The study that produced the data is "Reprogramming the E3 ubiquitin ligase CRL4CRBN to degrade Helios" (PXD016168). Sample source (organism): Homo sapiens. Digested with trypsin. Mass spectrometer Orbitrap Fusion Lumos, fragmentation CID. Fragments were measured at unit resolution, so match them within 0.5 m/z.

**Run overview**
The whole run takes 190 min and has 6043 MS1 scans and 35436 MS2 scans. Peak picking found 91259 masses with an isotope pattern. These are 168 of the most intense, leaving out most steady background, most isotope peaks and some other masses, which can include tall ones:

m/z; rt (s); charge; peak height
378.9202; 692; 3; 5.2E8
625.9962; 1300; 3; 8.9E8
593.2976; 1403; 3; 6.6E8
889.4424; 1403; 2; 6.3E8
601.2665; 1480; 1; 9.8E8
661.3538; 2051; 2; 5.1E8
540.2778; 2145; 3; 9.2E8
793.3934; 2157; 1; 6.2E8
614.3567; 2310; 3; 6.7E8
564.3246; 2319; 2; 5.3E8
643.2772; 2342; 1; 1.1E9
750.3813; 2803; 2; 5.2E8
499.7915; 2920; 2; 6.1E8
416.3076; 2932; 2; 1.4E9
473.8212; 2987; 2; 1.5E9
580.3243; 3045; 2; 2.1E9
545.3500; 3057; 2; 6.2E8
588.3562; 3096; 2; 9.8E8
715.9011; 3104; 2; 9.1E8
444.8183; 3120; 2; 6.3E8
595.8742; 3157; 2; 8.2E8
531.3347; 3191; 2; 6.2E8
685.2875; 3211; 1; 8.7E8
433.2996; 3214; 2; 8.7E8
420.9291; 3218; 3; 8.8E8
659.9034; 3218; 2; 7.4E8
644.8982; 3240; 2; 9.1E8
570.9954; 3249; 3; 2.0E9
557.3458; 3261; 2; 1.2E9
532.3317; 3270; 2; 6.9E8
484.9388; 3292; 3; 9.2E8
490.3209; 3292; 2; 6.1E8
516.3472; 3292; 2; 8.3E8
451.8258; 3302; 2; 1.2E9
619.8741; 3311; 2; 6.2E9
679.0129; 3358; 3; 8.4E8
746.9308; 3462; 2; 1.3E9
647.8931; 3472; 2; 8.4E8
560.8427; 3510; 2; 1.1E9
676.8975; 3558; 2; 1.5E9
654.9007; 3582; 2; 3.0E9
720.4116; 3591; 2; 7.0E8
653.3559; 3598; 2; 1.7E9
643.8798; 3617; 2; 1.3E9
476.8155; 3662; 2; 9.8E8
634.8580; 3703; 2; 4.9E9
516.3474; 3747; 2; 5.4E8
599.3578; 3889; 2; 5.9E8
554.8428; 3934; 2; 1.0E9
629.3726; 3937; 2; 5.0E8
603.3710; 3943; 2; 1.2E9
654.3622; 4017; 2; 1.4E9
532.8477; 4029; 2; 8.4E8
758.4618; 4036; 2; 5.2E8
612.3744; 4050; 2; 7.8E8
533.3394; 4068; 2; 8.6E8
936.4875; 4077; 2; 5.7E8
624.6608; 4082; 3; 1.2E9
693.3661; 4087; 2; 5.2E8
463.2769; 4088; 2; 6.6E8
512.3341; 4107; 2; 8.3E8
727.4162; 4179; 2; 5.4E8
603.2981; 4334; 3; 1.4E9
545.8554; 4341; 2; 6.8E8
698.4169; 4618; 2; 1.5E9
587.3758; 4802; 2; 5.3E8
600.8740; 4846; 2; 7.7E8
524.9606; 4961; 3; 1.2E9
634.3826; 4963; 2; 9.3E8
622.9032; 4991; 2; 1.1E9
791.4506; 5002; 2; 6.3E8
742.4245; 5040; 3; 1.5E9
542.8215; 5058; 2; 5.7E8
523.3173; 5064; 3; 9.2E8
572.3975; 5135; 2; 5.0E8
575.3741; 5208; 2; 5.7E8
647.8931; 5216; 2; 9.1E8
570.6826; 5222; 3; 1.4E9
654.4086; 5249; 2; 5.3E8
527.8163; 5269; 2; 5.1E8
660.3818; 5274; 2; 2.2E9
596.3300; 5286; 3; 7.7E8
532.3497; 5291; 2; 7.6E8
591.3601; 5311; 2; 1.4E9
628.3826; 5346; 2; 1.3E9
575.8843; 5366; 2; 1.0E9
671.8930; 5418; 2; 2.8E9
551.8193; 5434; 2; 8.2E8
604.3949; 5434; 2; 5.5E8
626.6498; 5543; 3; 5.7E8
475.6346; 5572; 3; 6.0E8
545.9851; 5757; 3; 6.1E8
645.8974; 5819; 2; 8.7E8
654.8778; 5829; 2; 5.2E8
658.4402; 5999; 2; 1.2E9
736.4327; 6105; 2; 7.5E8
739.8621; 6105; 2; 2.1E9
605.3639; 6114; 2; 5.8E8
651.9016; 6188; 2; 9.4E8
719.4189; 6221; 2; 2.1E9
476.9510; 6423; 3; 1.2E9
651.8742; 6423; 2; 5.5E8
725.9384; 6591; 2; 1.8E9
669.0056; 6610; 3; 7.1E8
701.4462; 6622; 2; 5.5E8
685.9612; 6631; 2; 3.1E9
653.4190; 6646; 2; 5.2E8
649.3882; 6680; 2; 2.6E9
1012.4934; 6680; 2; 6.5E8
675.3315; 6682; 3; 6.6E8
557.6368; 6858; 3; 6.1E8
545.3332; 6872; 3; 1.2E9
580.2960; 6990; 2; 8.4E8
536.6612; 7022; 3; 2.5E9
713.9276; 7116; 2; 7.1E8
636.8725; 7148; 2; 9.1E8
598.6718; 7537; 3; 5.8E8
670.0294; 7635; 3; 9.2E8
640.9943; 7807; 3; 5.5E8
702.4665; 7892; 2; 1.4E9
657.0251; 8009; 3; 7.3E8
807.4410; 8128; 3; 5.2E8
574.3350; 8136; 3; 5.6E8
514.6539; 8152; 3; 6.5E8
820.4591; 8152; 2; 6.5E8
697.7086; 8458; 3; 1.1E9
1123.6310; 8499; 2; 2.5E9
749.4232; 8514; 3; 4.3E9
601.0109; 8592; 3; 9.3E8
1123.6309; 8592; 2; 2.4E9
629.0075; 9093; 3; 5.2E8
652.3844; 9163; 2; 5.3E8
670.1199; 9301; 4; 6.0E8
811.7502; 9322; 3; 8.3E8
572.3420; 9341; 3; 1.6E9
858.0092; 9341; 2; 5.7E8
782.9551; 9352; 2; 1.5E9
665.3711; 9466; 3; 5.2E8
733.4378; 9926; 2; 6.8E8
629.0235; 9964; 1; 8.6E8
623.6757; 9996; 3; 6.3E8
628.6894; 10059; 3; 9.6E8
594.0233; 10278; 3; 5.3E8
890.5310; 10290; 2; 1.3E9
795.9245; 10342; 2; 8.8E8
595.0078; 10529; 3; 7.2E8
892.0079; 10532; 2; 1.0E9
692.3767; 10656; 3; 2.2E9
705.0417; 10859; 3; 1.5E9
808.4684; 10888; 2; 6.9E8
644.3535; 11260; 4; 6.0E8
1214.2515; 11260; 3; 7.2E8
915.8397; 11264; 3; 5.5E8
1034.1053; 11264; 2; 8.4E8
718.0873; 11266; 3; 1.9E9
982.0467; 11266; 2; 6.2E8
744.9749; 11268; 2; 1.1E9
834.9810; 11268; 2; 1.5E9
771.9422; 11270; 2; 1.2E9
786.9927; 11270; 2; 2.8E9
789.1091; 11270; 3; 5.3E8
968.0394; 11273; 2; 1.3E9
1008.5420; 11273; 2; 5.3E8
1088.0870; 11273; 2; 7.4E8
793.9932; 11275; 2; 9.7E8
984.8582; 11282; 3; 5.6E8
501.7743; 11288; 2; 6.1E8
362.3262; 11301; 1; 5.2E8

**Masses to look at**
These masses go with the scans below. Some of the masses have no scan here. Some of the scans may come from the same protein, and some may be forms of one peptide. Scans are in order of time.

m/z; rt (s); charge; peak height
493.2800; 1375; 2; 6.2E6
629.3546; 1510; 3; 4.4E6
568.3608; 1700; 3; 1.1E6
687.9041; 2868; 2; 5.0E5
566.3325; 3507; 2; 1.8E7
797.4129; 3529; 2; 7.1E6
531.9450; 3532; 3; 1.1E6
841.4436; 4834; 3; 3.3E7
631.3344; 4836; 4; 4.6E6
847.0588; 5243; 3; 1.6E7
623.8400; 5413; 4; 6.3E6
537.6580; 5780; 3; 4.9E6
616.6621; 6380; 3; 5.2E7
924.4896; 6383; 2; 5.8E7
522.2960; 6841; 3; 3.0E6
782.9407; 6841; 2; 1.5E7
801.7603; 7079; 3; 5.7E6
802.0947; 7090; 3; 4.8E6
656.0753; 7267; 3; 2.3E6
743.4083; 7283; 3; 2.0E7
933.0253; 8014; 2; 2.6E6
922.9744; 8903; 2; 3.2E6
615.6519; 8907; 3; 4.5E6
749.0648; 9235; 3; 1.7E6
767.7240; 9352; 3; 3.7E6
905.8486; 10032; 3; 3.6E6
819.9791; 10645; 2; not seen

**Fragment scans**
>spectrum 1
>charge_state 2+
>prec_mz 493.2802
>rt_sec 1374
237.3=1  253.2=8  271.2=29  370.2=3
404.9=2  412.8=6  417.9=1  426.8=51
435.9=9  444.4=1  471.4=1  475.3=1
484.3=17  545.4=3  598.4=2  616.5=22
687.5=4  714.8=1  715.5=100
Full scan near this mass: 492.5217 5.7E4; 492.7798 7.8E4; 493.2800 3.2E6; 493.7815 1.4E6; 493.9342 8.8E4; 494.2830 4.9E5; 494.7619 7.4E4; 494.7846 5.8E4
Peak annotations: 271.2 [y2]; 370.2 [y3]; 444.4 [b2]; 545.4 [b3]; 616.5 [b4]; 715.5 [b5]; 426.8 [b6++]; 253.2 [y2-H2O]; 598.4 [b4-H2O]; 687.5 [a5]; 484.3 [prec-H2O++]
Possible identities:
#1 [+229.1629]-TLTAVHD | 99%
Protein: Small ribosomal subunit protein eS7 (RPS7, P62081)

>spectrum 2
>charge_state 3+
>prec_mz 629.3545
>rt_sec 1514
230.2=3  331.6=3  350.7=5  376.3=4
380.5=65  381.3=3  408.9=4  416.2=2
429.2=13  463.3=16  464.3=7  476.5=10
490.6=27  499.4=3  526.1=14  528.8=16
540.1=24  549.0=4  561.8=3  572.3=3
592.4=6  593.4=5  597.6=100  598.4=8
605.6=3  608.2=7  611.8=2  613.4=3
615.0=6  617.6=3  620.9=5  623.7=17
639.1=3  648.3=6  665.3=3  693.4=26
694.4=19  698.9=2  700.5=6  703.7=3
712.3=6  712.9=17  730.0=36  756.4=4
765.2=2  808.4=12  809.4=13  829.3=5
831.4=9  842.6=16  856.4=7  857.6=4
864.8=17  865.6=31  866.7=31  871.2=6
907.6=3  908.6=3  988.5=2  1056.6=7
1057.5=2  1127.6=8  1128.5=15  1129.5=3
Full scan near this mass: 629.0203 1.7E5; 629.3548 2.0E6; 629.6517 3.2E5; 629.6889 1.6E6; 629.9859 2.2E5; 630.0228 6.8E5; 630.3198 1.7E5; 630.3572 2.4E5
Peak annotations: 376.3 [y1]; 463.3 [y2]; 592.4 [y3]; 693.4 [y4]; 808.4 [y5]; 907.6 [y6]; 1127.6 [y8]; 380.5 [b3++]; 490.6 [b5++]; 540.1 [b6++]; 597.6 [b7++]; 623.7 [prec-H2O+++]
Possible identities:
#1 [+229.1629]-K[+229.1629]GDGYVDTESK[+229.1629] | 99%
Protein: Selenoprotein W (SELENOW, P63302)

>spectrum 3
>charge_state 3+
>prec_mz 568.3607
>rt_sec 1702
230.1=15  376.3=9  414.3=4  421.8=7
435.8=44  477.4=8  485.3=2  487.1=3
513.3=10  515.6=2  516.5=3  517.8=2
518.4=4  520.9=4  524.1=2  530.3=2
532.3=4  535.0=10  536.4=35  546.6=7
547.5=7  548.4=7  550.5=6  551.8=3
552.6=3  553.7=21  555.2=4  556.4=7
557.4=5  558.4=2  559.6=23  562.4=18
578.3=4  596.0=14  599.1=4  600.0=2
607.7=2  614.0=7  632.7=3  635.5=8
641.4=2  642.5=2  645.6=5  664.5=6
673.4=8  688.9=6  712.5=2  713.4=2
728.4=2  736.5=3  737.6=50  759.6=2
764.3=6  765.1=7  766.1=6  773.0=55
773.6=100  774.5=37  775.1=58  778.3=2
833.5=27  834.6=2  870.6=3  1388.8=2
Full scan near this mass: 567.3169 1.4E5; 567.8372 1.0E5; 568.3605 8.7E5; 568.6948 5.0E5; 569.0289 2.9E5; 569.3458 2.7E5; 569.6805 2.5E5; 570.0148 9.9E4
Peak annotations: 376.3 [y1]; 477.4 [y2]; 635.5 [y4]; 736.5 [y5]; 833.5 [y6]; 596.0 [y7++]; 645.6 [y8++]; 688.9 [y9++]; 414.3 [b2]; 513.3 [b3]; 870.6 [b4]; 435.8 [b4++]; 535.0 [b6++]; 578.3 [b7++]; 614.0 [b8++]; 664.5 [b9++]; 485.3 [a3]; 562.4 [prec-H2O+++]; 834.6 [y6 isotope]
Possible identities:
#1 [+229.1629]-PSVK[+229.1629]PTSATK[+229.1629] | 99%
Protein: Zinc finger protein 638 (ZNF638, Q14966)

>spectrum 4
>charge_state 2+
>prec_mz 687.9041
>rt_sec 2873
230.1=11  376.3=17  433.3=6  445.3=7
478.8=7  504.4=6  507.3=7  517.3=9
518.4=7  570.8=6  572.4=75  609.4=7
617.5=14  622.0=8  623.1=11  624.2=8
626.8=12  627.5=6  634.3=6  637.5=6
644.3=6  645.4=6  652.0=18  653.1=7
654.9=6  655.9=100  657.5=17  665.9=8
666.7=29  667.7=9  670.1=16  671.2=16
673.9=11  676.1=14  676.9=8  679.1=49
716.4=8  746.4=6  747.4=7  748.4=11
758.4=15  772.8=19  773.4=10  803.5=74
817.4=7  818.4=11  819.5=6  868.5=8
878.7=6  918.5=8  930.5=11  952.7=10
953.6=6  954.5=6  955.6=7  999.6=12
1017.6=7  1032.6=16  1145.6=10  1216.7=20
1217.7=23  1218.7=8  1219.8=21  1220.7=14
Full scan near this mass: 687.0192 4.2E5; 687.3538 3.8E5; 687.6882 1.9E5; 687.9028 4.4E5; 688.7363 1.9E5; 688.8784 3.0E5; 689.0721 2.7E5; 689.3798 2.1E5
Peak annotations: 376.3 [y1]; 504.4 [y2]; 617.5 [y3]; 746.4 [y4]; 803.5 [y5]; 918.5 [y6]; 1032.6 [y7]; 572.4 [b3]; 758.4 [b5]; 999.6 [b7]; 679.1 [prec-H2O++]
Possible identities:
#1 [+229.1629]-LNDGELQK[+229.1629] | 99%
Protein: Hsc70-interacting protein (ST13, P50502) (or a close relative)

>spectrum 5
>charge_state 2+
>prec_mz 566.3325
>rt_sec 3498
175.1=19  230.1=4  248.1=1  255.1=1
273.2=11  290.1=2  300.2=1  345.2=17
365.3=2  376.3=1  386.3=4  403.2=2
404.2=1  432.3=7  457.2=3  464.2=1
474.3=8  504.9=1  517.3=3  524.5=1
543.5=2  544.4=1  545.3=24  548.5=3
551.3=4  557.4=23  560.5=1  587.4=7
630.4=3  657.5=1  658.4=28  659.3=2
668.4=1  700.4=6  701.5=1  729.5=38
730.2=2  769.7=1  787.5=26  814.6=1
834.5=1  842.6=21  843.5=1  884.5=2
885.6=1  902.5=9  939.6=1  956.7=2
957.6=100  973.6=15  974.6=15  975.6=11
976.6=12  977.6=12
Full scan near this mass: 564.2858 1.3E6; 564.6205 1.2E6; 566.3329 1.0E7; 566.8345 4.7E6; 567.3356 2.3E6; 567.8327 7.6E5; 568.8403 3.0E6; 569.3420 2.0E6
Peak annotations: 175.1 [y1]; 290.1 [y2]; 403.2 [y3]; 474.3 [y4]; 587.4 [y5]; 700.4 [y6]; 787.5 [y7]; 345.2 [b1]; 432.3 [b2]; 545.3 [b3]; 658.4 [b4]; 729.5 [b5]; 842.6 [b6]; 957.6 [b7]; 273.2 [y2-NH3]; 386.3 [y3-NH3]; 457.2 [y4-NH3]; 517.3 [a3]; 630.4 [a4]; 557.4 [prec-H2O++]; 659.3 [b4 isotope]; 843.5 [b6 isotope]
Possible identities:
#1 [+229.1629]-DSLIAIDR | 99%
Protein: DNA-directed RNA polymerase I subunit RPA1 (POLR1A, O95602)

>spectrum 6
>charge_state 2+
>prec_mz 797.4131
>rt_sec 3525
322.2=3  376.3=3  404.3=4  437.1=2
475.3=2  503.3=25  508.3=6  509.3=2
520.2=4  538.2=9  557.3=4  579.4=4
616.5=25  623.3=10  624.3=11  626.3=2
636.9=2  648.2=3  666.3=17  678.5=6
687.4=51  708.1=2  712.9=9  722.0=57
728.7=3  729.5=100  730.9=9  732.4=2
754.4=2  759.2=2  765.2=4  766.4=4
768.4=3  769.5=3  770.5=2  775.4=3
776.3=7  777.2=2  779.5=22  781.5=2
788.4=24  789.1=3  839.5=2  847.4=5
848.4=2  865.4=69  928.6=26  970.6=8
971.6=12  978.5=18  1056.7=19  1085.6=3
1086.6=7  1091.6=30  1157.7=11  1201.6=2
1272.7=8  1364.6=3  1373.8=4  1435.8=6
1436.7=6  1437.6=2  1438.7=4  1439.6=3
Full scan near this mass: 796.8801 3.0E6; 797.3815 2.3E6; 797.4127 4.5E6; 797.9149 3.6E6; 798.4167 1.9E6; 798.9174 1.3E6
Peak annotations: 322.2 [y3]; 437.1 [y4]; 538.2 [y5]; 666.3 [y6]; 865.4 [y8]; 978.5 [y9]; 1091.6 [y10]; 404.3 [b2]; 503.3 [b3]; 616.5 [b4]; 729.5 [b5]; 928.6 [b7]; 1056.7 [b8]; 1157.7 [b9]; 1272.7 [b10]; 1373.8 [b11]; 520.2 [y5-H2O]; 648.2 [y6-H2O]; 776.3 [y7-H2O]; 847.4 [y8-H2O]; 376.3 [a2]; 475.3 [a3]; 788.4 [prec-H2O++]; 777.2 [y7-H2O isotope]
Possible identities:
#1 [+229.1629]-SSVLIAQQTDTSD | 99%
Protein: Ran GTPase-activating protein 1 (RANGAP1, P46060)

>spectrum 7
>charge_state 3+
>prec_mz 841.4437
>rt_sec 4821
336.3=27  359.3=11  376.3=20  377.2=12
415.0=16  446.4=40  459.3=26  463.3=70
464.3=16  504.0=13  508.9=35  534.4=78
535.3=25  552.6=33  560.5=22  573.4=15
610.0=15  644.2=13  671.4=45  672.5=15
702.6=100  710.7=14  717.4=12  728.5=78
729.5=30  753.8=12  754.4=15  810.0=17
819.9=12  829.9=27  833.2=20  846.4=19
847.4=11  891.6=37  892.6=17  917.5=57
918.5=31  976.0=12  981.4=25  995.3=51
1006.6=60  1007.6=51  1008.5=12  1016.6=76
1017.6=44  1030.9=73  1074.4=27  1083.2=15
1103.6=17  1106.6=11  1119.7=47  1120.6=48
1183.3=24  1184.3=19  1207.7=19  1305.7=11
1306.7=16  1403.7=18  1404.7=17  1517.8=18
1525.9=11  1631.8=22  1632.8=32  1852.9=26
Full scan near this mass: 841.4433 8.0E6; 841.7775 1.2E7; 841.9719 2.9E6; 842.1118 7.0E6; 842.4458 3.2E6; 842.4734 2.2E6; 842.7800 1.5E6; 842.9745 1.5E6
Peak annotations: 376.3 [y1]; 463.3 [y2]; 534.4 [y3]; 671.4 [y4]; 336.3 [y4++]; 728.5 [y5]; 891.6 [y6]; 446.4 [y6++]; 1006.6 [y7]; 504.0 [y7++]; 1119.7 [y8]; 560.5 [y8++]; 610.0 [y9++]; 710.7 [y11++]; 753.8 [y12++]; 359.3 [b1]; 573.4 [b3]; 717.4 [b5]; 846.4 [b6]; 917.5 [b7]; 459.3 [b7++]; 1016.6 [b8]; 508.9 [b8++]; 1103.6 [b9]; 552.6 [b9++]; 1403.7 [b12]; 702.6 [b12++]; 1631.8 [b14]; 995.3 [b17++]; 1030.9 [b18++]; 829.9 [y14-H2O++]; 464.3 [y2 isotope]; 535.3 [y3 isotope]; 672.5 [y4 isotope]; 729.5 [y5 isotope]; 847.4 [b6 isotope]; 892.6 [y6 isotope]; 918.5 [b7 isotope]; 1017.6 [b8 isotope]; 1404.7 [b12 isotope]
Possible identities:
#1 [+229.1629]-ETLGSEAVSSNVIDYGHASK[+229.1629] | 99%
Protein: Zinc finger protein 638 (ZNF638, Q14966)

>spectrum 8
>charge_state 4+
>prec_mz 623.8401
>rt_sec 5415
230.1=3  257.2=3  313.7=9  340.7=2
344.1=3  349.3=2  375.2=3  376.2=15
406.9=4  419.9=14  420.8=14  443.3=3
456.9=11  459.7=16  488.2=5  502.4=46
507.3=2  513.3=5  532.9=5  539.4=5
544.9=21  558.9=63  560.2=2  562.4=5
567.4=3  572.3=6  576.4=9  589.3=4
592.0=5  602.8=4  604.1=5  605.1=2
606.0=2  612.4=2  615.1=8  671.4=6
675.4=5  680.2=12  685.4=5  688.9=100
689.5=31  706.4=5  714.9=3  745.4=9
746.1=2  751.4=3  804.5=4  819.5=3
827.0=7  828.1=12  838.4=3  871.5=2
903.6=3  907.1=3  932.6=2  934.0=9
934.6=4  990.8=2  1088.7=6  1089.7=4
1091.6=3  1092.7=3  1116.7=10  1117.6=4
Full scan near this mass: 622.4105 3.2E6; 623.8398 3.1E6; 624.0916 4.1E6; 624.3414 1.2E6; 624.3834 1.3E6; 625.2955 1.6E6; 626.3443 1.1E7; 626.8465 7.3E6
Peak annotations: 376.2 [y1]; 513.3 [y2]; 313.7 [y3++]; 838.4 [y5]; 419.9 [y5++]; 576.4 [y8++]; 688.9 [y10++]; 459.7 [y10+++]; 745.4 [y11++]; 827.0 [y12++]; 907.1 [y13++]; 502.4 [b6++]; 1116.7 [b7]; 558.9 [b7++]; 671.4 [b9++]; 714.9 [b10++]; 828.1 [b12++]; 934.0 [b14++]; 1117.6 [b7 isotope]
Possible identities:
#1 [+229.1629]-LISHC[+57.0215]YIPQSPEPDLHK[+229.1629] | 99%
Protein: Protein tyrosine phosphatase domain-containing protein 1 (PTPDC1, A2A3K4)

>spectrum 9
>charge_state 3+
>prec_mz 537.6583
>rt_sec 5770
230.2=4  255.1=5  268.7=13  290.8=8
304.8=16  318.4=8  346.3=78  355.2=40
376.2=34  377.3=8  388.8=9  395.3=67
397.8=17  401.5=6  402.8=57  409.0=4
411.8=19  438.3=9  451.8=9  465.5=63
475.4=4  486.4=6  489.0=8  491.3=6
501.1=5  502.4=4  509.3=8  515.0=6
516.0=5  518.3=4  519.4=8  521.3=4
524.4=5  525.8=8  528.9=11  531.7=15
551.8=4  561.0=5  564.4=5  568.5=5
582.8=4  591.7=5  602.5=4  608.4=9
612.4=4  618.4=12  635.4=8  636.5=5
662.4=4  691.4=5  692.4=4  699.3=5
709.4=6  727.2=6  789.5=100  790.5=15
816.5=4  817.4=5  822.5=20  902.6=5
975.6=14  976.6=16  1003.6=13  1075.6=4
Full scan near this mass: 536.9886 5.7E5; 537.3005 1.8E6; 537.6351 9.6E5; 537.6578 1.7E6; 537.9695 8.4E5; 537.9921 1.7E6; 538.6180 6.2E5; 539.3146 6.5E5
Peak annotations: 564.4 [y4]; 789.5 [y6]; 395.3 [y6++]; 902.6 [y7]; 451.8 [y7++]; 1003.6 [y8]; 502.4 [y8++]; 551.8 [y9++]; 438.3 [b2]; 509.3 [b3]; 608.4 [b4]; 304.8 [b4++]; 709.4 [b5]; 355.2 [b5++]; 822.5 [b6]; 411.8 [b6++]; 524.4 [b8++]; 662.4 [b10++]; 491.3 [b3-H2O]; 691.4 [b5-H2O]; 402.8 [b6-H2O++]; 531.7 [prec-H2O+++]; 790.5 [y6 isotope]
Possible identities:
#1 [+229.1629]-AHAVTLPQYLIR | 99%
Protein: Protein tyrosine phosphatase domain-containing protein 1 (PTPDC1, A2A3K4)

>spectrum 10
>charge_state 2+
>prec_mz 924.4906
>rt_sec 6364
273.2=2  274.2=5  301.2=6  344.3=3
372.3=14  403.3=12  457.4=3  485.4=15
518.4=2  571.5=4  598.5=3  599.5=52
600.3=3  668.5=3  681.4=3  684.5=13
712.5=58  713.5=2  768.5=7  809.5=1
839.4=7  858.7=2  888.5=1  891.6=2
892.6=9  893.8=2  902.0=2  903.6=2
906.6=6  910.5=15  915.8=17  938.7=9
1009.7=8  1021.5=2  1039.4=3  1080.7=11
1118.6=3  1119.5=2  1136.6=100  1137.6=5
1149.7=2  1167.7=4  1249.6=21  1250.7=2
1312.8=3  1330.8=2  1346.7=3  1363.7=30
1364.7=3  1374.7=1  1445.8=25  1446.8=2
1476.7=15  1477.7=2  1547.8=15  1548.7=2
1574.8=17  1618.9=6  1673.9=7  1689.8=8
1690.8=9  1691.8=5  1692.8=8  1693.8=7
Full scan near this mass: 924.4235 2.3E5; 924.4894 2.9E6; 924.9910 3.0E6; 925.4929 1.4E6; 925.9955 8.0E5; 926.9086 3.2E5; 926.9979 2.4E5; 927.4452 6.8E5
Peak annotations: 274.2 [y2]; 403.3 [y3]; 518.4 [y4]; 681.4 [y5]; 768.5 [y6]; 839.4 [y7]; 910.5 [y8]; 1039.4 [y9]; 1136.6 [y10]; 1249.6 [y11]; 1363.7 [y12]; 1476.7 [y13]; 1547.8 [y14]; 301.2 [b1]; 372.3 [b2]; 485.4 [b3]; 599.5 [b4]; 712.5 [b5]; 809.5 [b6]; 938.7 [b7]; 1009.7 [b8]; 1080.7 [b9]; 1167.7 [b10]; 1330.8 [b11]; 1445.8 [b12]; 1574.8 [b13]; 1673.9 [b14]; 892.6 [y8-H2O]; 1021.5 [y9-H2O]; 1118.6 [y10-H2O]; 1346.7 [y12-NH3]; 1149.7 [b10-H2O]; 1312.8 [b11-H2O]; 273.2 [a1]; 344.3 [a2]; 457.4 [a3]; 571.5 [a4]; 684.5 [a5]; 915.8 [prec-H2O++]; 600.3 [b4 isotope]; 713.5 [b5 isotope]; 893.8 [y8-H2O isotope]; 1137.6 [y10 isotope]; 1250.7 [y11 isotope]; 1364.7 [y12 isotope]; 1446.8 [b12 isotope]; 1477.7 [y13 isotope]; 1548.7 [y14 isotope]
Possible identities:
#1 [+229.1629]-AALNLPEAASYDEVR | 99%
Protein: DNA-directed RNA polymerase I subunit RPA1 (POLR1A, O95602)

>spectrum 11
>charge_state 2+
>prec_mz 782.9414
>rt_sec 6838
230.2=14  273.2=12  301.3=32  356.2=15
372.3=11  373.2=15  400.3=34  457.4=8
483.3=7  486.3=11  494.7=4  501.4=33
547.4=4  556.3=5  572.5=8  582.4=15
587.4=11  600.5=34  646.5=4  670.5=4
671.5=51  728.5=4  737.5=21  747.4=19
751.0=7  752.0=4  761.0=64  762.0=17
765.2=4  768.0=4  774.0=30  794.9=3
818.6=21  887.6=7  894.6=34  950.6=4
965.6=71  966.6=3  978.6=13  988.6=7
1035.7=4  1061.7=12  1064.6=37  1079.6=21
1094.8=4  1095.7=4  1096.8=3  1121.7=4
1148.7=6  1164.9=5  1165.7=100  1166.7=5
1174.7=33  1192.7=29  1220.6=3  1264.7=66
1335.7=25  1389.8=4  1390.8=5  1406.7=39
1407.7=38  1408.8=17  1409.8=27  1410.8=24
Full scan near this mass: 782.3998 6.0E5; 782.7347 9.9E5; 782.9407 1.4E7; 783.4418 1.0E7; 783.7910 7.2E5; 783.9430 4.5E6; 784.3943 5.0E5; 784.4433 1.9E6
Peak annotations: 373.2 [y3]; 486.3 [y4]; 587.4 [y5]; 747.4 [y6]; 894.6 [y7]; 965.6 [y8]; 1064.6 [y9]; 1165.7 [y10]; 1264.7 [y11]; 301.3 [b1]; 400.3 [b2]; 501.4 [b3]; 600.5 [b4]; 671.5 [b5]; 818.6 [b6]; 978.6 [b7]; 1079.6 [b8]; 1192.7 [b9]; 1390.8 [b11]; 356.2 [y3-NH3]; 1148.7 [y10-NH3]; 582.4 [b4-H2O]; 1061.7 [b8-H2O]; 1174.7 [b9-H2O]; 273.2 [a1]; 372.3 [a2]; 572.5 [a4]; 950.6 [a7]; 774.0 [prec-H2O++]; 966.6 [y8 isotope]; 1166.7 [y10 isotope]
Possible identities:
#1 [+229.1629]-AVTVAFC[+57.0215]TLPTR | 99%
Protein: Ceramide-1-phosphate transfer protein (CPTP, Q5TA50)

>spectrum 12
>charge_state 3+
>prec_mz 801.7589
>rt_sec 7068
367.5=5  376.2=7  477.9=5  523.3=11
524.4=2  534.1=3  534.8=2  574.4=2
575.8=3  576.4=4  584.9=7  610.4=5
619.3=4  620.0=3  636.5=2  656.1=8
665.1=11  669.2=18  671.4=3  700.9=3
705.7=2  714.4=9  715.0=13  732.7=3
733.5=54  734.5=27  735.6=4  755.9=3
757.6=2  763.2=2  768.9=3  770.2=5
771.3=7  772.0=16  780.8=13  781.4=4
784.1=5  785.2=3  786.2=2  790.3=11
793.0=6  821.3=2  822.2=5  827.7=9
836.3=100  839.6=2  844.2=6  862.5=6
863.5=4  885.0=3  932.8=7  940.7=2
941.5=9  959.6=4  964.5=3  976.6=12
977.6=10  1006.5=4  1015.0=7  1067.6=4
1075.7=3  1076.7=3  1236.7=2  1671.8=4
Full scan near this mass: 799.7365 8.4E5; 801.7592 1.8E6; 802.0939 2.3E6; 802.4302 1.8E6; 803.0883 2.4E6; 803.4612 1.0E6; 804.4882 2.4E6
Peak annotations: 376.2 [y1]; 523.3 [y2]; 636.5 [y3]; 733.5 [y4]; 862.5 [y5]; 976.6 [y6]; 1075.7 [y7]; 669.2 [y9++]; 839.6 [b5]; 477.9 [b6++]; 1067.6 [b7]; 584.9 [b8++]; 665.1 [b9++]; 714.4 [b10++]; 771.3 [b11++]; 836.3 [b12++]; 575.8 [b8-H2O++]; 656.1 [b9-H2O++]; 524.4 [y2 isotope]; 734.5 [y4 isotope]; 863.5 [y5 isotope]
Possible identities:
#1 [+229.1629]-ELHETDLTC[+57.0215]VNEPIFK[+229.1629] | 99%
Protein: Breast cancer type 2 susceptibility protein (BRCA2, P51587)

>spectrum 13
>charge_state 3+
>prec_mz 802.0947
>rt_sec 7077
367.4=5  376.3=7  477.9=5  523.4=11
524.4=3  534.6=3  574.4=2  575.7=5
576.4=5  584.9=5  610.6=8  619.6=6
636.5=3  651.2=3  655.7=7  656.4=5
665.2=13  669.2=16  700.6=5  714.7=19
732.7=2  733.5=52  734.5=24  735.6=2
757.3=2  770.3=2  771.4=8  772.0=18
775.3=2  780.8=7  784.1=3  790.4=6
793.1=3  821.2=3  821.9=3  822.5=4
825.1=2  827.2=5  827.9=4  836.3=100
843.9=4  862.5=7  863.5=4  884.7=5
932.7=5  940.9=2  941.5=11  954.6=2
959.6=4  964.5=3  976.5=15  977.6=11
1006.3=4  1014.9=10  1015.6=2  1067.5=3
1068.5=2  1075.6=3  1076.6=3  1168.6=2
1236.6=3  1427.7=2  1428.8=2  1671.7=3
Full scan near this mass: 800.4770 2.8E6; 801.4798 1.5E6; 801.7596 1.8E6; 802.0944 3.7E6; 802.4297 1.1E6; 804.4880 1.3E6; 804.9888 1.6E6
Peak annotations: 376.3 [y1]; 523.4 [y2]; 636.5 [y3]; 733.5 [y4]; 367.4 [y4++]; 862.5 [y5]; 976.5 [y6]; 1075.6 [y7]; 669.2 [y9++]; 954.6 [b6]; 477.9 [b6++]; 1067.5 [b7]; 1168.6 [b8]; 584.9 [b8++]; 665.2 [b9++]; 1427.7 [b10]; 714.7 [b10++]; 771.4 [b11++]; 836.3 [b12++]; 940.9 [b14++]; 959.6 [y6-NH3]; 1014.9 [b15++ or y15-NH3++]; 524.4 [y2 isotope]; 734.5 [y4 isotope]; 863.5 [y5 isotope]; 977.6 [y6 isotope]; 1428.8 [b10 isotope]
Possible identities:
#1 [+229.1629]-ELHETDLTC[+57.0215]VNEPIFK[+229.1629] as its M+1 isotope | 90%
#2 [+229.1629]-ELHETDLTC[+57.0215]VN[+0.9840]EPIFK[+229.1629] | 10%
Deamidation and a 13C precursor both add about 1 Da.
Protein: Breast cancer type 2 susceptibility protein (BRCA2, P51587)

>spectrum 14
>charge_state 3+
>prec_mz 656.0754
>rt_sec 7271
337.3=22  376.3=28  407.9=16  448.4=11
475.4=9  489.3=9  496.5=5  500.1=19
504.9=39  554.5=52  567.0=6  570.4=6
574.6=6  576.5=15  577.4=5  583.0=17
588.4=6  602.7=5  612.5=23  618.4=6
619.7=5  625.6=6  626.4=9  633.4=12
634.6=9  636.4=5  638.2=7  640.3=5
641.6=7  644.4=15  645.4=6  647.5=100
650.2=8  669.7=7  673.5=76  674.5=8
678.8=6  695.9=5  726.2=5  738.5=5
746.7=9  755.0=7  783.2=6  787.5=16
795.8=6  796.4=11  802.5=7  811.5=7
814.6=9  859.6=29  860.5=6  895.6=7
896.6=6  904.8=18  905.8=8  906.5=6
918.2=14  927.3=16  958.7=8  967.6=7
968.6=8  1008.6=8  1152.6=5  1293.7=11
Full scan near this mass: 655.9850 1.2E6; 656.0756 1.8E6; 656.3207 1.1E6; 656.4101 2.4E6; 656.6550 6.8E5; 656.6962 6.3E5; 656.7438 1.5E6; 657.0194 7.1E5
Peak annotations: 376.3 [y1]; 489.3 [y2]; 576.5 [y3]; 673.5 [y4]; 337.3 [y4++]; 802.5 [y5]; 859.6 [y6]; 958.7 [y7]; 895.6 [b6]; 448.4 [b6++]; 1008.6 [b7]; 504.9 [b7++]; 554.5 [b8++]; 583.0 [b9++]; 1293.7 [b10]; 647.5 [b10++]; 695.9 [b11++]; 796.4 [b13++]; 577.4 [y3 isotope]; 674.5 [y4 isotope]; 860.5 [y6 isotope]
Possible identities:
#1 [+229.1629]-RGEPLILVGEPSIK[+229.1629] | 99%
Protein: Breast cancer type 2 susceptibility protein (BRCA2, P51587)

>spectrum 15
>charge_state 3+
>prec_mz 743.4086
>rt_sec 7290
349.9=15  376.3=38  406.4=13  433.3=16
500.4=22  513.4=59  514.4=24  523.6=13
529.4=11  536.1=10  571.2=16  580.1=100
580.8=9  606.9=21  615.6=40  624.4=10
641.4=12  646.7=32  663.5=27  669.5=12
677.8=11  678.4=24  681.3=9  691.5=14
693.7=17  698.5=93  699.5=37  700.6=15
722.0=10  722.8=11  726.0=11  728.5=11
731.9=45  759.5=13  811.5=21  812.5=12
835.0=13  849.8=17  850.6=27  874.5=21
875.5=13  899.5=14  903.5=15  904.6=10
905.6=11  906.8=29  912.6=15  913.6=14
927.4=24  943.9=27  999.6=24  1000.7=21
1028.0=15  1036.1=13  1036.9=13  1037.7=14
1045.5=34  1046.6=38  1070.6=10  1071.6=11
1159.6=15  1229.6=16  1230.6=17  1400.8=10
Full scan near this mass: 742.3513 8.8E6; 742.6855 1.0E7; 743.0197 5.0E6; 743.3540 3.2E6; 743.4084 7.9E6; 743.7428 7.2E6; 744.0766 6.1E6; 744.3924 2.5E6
Peak annotations: 376.3 [y1]; 513.4 [y2]; 641.4 [y3]; 698.5 [y4]; 349.9 [y4++]; 811.5 [y5]; 406.4 [y5++]; 912.6 [y6]; 999.6 [y7]; 500.4 [y7++]; 1070.6 [y8]; 536.1 [y8++]; 677.8 [y11++]; 850.6 [y14++]; 529.4 [b2]; 759.5 [b4]; 874.5 [b5]; 1045.5 [b7]; 580.1 [b8++]; 1229.6 [b9]; 615.6 [b9++]; 624.4 [y3-NH3]; 903.5 [a6]; 514.4 [y2 isotope]; 699.5 [y4 isotope]; 812.5 [y5 isotope]; 875.5 [b5 isotope]
Possible identities:
#1 [+229.1629]-IWTEDGNLASTLGQHK[+229.1629] | 99%
Protein: F-box-like/WD repeat-containing protein TBL1X (TBL1X, O60907)

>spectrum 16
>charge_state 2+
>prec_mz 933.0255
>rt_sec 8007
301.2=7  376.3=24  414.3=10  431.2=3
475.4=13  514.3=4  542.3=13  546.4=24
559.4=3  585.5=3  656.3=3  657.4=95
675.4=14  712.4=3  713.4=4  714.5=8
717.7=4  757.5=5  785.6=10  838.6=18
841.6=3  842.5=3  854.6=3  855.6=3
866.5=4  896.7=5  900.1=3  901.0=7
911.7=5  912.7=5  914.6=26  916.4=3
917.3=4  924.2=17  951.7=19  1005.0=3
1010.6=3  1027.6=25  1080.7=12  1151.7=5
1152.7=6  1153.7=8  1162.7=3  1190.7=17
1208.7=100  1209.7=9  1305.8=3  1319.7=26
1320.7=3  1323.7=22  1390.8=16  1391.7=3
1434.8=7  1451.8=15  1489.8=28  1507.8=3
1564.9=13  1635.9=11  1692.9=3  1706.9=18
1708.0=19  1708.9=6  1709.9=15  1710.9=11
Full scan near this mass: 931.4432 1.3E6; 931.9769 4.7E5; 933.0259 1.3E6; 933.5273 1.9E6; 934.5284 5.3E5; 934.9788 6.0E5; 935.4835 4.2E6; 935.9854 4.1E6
Peak annotations: 376.3 [y1]; 475.4 [y2]; 546.4 [y3]; 675.4 [y4]; 838.6 [y5]; 951.7 [y6]; 1080.7 [y7]; 1151.7 [y8]; 1208.7 [y9]; 1323.7 [y10]; 1451.8 [y11]; 1564.9 [y12]; 301.2 [b1]; 414.3 [b2]; 542.3 [b3]; 657.4 [b4]; 714.5 [b5]; 785.6 [b6]; 914.6 [b7]; 1027.6 [b8]; 1190.7 [b9]; 1319.7 [b10]; 1390.8 [b11]; 1489.8 [b12]; 1305.8 [y10-H2O]; 1434.8 [y11-NH3]; 1010.6 [b8-NH3]; 757.5 [a6]; 1162.7 [a9]; 924.2 [prec-H2O++]; 1209.7 [y9 isotope]; 1320.7 [b10 isotope]; 1391.7 [b11 isotope]
Possible identities:
#1 [+229.1629]-ALQDGAELYEAVK[+229.1629] | 99%
Protein: Breast cancer type 2 susceptibility protein (BRCA2, P51587)

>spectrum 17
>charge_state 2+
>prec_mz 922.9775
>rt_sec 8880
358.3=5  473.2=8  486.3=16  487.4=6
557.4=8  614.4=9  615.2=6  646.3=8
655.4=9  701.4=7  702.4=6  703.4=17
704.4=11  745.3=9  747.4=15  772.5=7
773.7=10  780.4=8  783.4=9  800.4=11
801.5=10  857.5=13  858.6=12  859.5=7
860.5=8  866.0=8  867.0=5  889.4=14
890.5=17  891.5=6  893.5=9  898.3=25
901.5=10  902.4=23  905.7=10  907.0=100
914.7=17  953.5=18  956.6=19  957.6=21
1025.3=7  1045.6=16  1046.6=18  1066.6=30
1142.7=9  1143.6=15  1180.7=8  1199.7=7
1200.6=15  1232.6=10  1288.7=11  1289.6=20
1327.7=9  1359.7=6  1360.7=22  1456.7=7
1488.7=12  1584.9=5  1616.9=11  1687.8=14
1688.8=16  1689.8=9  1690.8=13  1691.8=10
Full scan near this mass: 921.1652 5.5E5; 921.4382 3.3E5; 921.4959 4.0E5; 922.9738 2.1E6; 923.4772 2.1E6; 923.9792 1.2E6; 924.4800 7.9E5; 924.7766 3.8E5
Peak annotations: 646.3 [y5]; 703.4 [y6]; 889.4 [y7]; 1045.6 [y9]; 1288.7 [y11]; 1359.7 [y12]; 358.3 [b2]; 486.3 [b3]; 557.4 [b4]; 614.4 [b5]; 800.4 [b6]; 857.5 [b7]; 956.6 [b8]; 1142.7 [b9]; 1199.7 [b10]; 783.4 [b6-NH3]; 772.5 [a6]; 487.4 [b3 isotope]
Possible identities:
#1 [+229.1629]-GAQAGWGVWGPSWTR | 99%
Protein: Linker for activation of T-cells family member 1 (LAT, O43561)

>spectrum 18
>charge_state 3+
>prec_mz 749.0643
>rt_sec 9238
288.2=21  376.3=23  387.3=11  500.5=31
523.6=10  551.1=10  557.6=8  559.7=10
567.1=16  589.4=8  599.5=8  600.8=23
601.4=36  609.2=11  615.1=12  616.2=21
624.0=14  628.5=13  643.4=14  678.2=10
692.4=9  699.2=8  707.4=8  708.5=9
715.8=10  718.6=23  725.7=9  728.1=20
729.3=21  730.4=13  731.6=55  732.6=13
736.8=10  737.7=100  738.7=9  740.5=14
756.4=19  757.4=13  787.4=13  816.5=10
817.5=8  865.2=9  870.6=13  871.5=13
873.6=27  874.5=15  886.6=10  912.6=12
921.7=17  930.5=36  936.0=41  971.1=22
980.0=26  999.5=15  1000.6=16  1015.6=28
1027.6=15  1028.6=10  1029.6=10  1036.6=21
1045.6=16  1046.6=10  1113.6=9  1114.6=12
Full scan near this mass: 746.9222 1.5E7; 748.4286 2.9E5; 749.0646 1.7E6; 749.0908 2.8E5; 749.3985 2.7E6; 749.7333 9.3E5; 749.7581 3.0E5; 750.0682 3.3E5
Peak annotations: 288.2 [y2]; 387.3 [y3]; 500.5 [y4]; 628.5 [y5]; 816.5 [y7]; 930.5 [y9]; 1045.6 [y10]; 567.1 [y11++]; 624.0 [y12++]; 643.4 [b3]; 756.4 [b4]; 870.6 [b5]; 999.5 [b6]; 1113.6 [b7]; 715.8 [b11++]; 980.0 [b16++]; 873.6 [y8 or b14++]; 1046.6 [y10 isotope]
Possible identities:
#1 [+229.1629]-IWNLNENSN[+0.9840]GGSTQLVLR | 90%
Protein: F-box-like/WD repeat-containing protein TBL1X (TBL1X, O60907) (or a close relative)

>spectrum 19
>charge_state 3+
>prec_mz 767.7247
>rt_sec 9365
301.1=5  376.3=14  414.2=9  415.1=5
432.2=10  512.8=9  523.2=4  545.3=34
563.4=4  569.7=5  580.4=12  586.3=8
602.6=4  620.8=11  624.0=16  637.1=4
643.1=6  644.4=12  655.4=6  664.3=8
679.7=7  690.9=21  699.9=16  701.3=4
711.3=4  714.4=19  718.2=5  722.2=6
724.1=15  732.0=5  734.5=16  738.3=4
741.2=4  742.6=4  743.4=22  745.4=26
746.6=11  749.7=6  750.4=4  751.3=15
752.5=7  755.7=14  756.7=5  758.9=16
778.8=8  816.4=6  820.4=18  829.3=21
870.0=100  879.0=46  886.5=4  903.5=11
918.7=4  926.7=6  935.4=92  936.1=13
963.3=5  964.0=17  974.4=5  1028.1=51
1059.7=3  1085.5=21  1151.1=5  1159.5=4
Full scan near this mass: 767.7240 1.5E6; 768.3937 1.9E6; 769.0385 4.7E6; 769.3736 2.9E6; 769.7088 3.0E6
Peak annotations: 432.2 [y4]; 545.3 [y5]; 644.4 [y6]; 745.4 [y7]; 816.4 [y8]; 903.5 [y9]; 974.4 [y10]; 711.3 [b4]; 512.8 [b7++]; 563.4 [b8++]; 620.8 [b9++]; 664.3 [b10++]; 699.9 [b11++]; 743.4 [b12++]; 778.8 [b13++]; 829.3 [b14++]; 879.0 [b15++]; 935.4 [b16++]; 964.0 [b17++]; 1028.1 [b18++]; 1085.5 [b19++]; 414.2 [y4-H2O]; 886.5 [y9-NH3]; 690.9 [b11-H2O++]; 734.5 [b12-H2O++]; 820.4 [b14-H2O++]; 870.0 [b15-H2O++]; 746.6 [y7 isotope]
Possible identities:
#1 [+229.1629]-GHTWALETDSASATVLGQDL | 99%
Protein: Isoform 2 of PHD finger protein 19 (PHF19, Q5T6S3-2)

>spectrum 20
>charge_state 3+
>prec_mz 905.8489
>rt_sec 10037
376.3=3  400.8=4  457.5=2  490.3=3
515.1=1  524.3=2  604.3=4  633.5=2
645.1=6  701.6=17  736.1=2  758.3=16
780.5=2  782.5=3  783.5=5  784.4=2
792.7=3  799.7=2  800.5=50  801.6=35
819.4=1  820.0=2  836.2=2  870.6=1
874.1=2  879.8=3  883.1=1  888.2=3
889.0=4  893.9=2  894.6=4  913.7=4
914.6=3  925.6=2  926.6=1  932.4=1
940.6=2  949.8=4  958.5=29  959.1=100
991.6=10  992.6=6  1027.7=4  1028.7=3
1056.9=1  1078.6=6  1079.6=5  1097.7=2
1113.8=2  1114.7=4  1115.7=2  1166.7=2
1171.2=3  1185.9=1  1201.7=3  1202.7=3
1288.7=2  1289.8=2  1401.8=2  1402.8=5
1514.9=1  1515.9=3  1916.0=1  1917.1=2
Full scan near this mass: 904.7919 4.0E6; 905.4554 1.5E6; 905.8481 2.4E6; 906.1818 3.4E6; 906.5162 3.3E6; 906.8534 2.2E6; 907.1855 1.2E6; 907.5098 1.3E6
Peak annotations: 376.3 [y1]; 490.3 [y2]; 604.3 [y3]; 800.5 [y5]; 400.8 [y5++]; 913.7 [y6]; 1027.7 [y7]; 1114.7 [y8]; 1201.7 [y9]; 991.6 [b8]; 1078.6 [b9]; 1288.7 [b11]; 645.1 [b11++]; 1401.8 [b12]; 701.6 [b12++]; 1514.9 [b13]; 758.3 [b13++]; 1916.0 [b17]; 958.5 [b17++]; 782.5 [y5-H2O]; 783.5 [y5-NH3]; 836.2 [b15-H2O++]; 784.4 [y5-NH3 isotope]; 914.6 [y6 isotope]; 992.6 [b8 isotope]; 1028.7 [y7 isotope]; 1115.7 [y8 isotope]; 1202.7 [y9 isotope]; 1289.8 [b11 isotope]
Possible identities:
#1 [+229.1629]-LSNSSSSVSPLILSSNLPVNNK[+229.1629] | 99%
Protein: Ashwin (C2orf49, Q9BVC5)

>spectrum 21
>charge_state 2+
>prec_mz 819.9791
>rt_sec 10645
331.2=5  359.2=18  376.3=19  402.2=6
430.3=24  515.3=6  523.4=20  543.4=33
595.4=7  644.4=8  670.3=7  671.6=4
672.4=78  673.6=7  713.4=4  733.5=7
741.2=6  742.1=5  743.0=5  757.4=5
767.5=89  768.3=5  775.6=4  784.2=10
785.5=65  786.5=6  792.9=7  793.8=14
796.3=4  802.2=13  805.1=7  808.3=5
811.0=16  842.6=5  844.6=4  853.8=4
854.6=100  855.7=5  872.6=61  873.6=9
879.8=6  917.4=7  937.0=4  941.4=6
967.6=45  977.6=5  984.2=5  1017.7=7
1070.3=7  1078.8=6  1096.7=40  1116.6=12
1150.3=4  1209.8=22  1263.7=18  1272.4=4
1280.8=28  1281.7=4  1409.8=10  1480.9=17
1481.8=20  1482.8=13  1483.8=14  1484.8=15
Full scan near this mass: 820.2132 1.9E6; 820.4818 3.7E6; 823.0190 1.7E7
Peak annotations: 376.3 [y1]; 523.4 [y2]; 767.5 [y4]; 854.6 [y5]; 967.6 [y6]; 1096.7 [y7]; 1209.8 [y8]; 1280.8 [y9]; 359.2 [b1]; 430.3 [b2]; 543.4 [b3]; 672.4 [b4]; 785.5 [b5]; 872.6 [b6]; 1116.6 [b8]; 1263.7 [b9]; 1078.8 [y7-H2O]; 331.2 [a1]; 402.2 [a2]; 515.3 [a3]; 644.4 [a4]; 757.4 [a5]; 844.6 [a6]; 811.0 [prec-H2O++]; 786.5 [b5 isotope]; 855.7 [y5 isotope]; 873.6 [b6 isotope]; 1281.7 [y9 isotope]
Possible identities:
#1 [+229.1629]-EALEISPFFK[+229.1629] | 99%
Protein: Inositol-trisphosphate 3-kinase C (ITPKC, Q96DU7)

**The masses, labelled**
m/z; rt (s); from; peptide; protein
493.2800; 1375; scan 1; [+229.1629]-TLTAVHD; RPS7
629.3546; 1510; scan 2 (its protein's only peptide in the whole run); [+229.1629]-K[+229.1629]GDGYVDTESK[+229.1629]; SELENOW (rests on one peptide)
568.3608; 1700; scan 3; [+229.1629]-PSVK[+229.1629]PTSATK[+229.1629]; ZNF638
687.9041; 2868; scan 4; [+229.1629]-LNDGELQK[+229.1629]; ST13 (or a close relative)
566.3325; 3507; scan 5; [+229.1629]-DSLIAIDR; POLR1A
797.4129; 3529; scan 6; [+229.1629]-SSVLIAQQTDTSD; RANGAP1
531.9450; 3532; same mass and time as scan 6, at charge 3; [+229.1629]-SSVLIAQQTDTSD; RANGAP1
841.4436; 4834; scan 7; [+229.1629]-ETLGSEAVSSNVIDYGHASK[+229.1629]; ZNF638
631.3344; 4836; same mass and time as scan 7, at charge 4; [+229.1629]-ETLGSEAVSSNVIDYGHASK[+229.1629]; ZNF638
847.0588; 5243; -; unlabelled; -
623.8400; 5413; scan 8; [+229.1629]-LISHC[+57.0215]YIPQSPEPDLHK[+229.1629]; PTPDC1
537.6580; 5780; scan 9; [+229.1629]-AHAVTLPQYLIR; PTPDC1
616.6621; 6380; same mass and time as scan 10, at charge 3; [+229.1629]-AALNLPEAASYDEVR; POLR1A
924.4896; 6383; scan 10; [+229.1629]-AALNLPEAASYDEVR; POLR1A
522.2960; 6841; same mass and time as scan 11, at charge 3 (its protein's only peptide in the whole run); [+229.1629]-AVTVAFC[+57.0215]TLPTR; CPTP (rests on one peptide)
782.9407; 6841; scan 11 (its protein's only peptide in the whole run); [+229.1629]-AVTVAFC[+57.0215]TLPTR; CPTP (rests on one peptide)
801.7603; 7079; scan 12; [+229.1629]-ELHETDLTC[+57.0215]VNEPIFK[+229.1629]; BRCA2
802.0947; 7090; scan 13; [+229.1629]-ELHETDLTC[+57.0215]VNEPIFK[+229.1629] as its M+1 isotope; BRCA2
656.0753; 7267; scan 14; [+229.1629]-RGEPLILVGEPSIK[+229.1629]; BRCA2
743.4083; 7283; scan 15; [+229.1629]-IWTEDGNLASTLGQHK[+229.1629]; TBL1X
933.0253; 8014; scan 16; [+229.1629]-ALQDGAELYEAVK[+229.1629]; BRCA2
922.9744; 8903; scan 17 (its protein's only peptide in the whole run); [+229.1629]-GAQAGWGVWGPSWTR; LAT (rests on one peptide)
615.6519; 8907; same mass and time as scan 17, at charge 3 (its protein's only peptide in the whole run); [+229.1629]-GAQAGWGVWGPSWTR; LAT (rests on one peptide)
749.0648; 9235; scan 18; [+229.1629]-IWNLNENSN[+0.9840]GGSTQLVLR; TBL1X (or a close relative)
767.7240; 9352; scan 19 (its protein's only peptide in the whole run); [+229.1629]-GHTWALETDSASATVLGQDL; PHF19 (rests on one peptide)
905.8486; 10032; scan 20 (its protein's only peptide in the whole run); [+229.1629]-LSNSSSSVSPLILSSNLPVNNK[+229.1629]; C2orf49 (rests on one peptide)
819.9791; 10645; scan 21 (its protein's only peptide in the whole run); [+229.1629]-EALEISPFFK[+229.1629]; ITPKC (rests on one peptide)

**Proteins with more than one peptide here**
- Scans 3 and 7: 2 peptides of Zinc finger protein 638 (ZNF638, Q14966). These scans cover residues 197-216 and 618-627 of its 1978 residues.
- Scans 5 and 10: 2 peptides of DNA-directed RNA polymerase I subunit RPA1 (POLR1A, O95602). These scans cover residues 365-372 and 829-843 of its 1720 residues.
- Scans 8 and 9: 2 peptides of Protein tyrosine phosphatase domain-containing protein 1 (PTPDC1, A2A3K4). These scans cover residues 258-269 and 429-445 of its 754 residues.
- Scans 12, 13, 14 and 16: 3 peptides of Breast cancer type 2 susceptibility protein (BRCA2, P51587). These scans cover residues 908-923, 2273-2286 and 2897-2909 of its 3418 residues.
- Scans 15 and 18: 2 peptides of F-box-like/WD repeat-containing protein TBL1X (TBL1X, O60907). These scans cover residues 258-275 and 314-329 of its 577 residues. 1 of the peptides could also come from a close relative.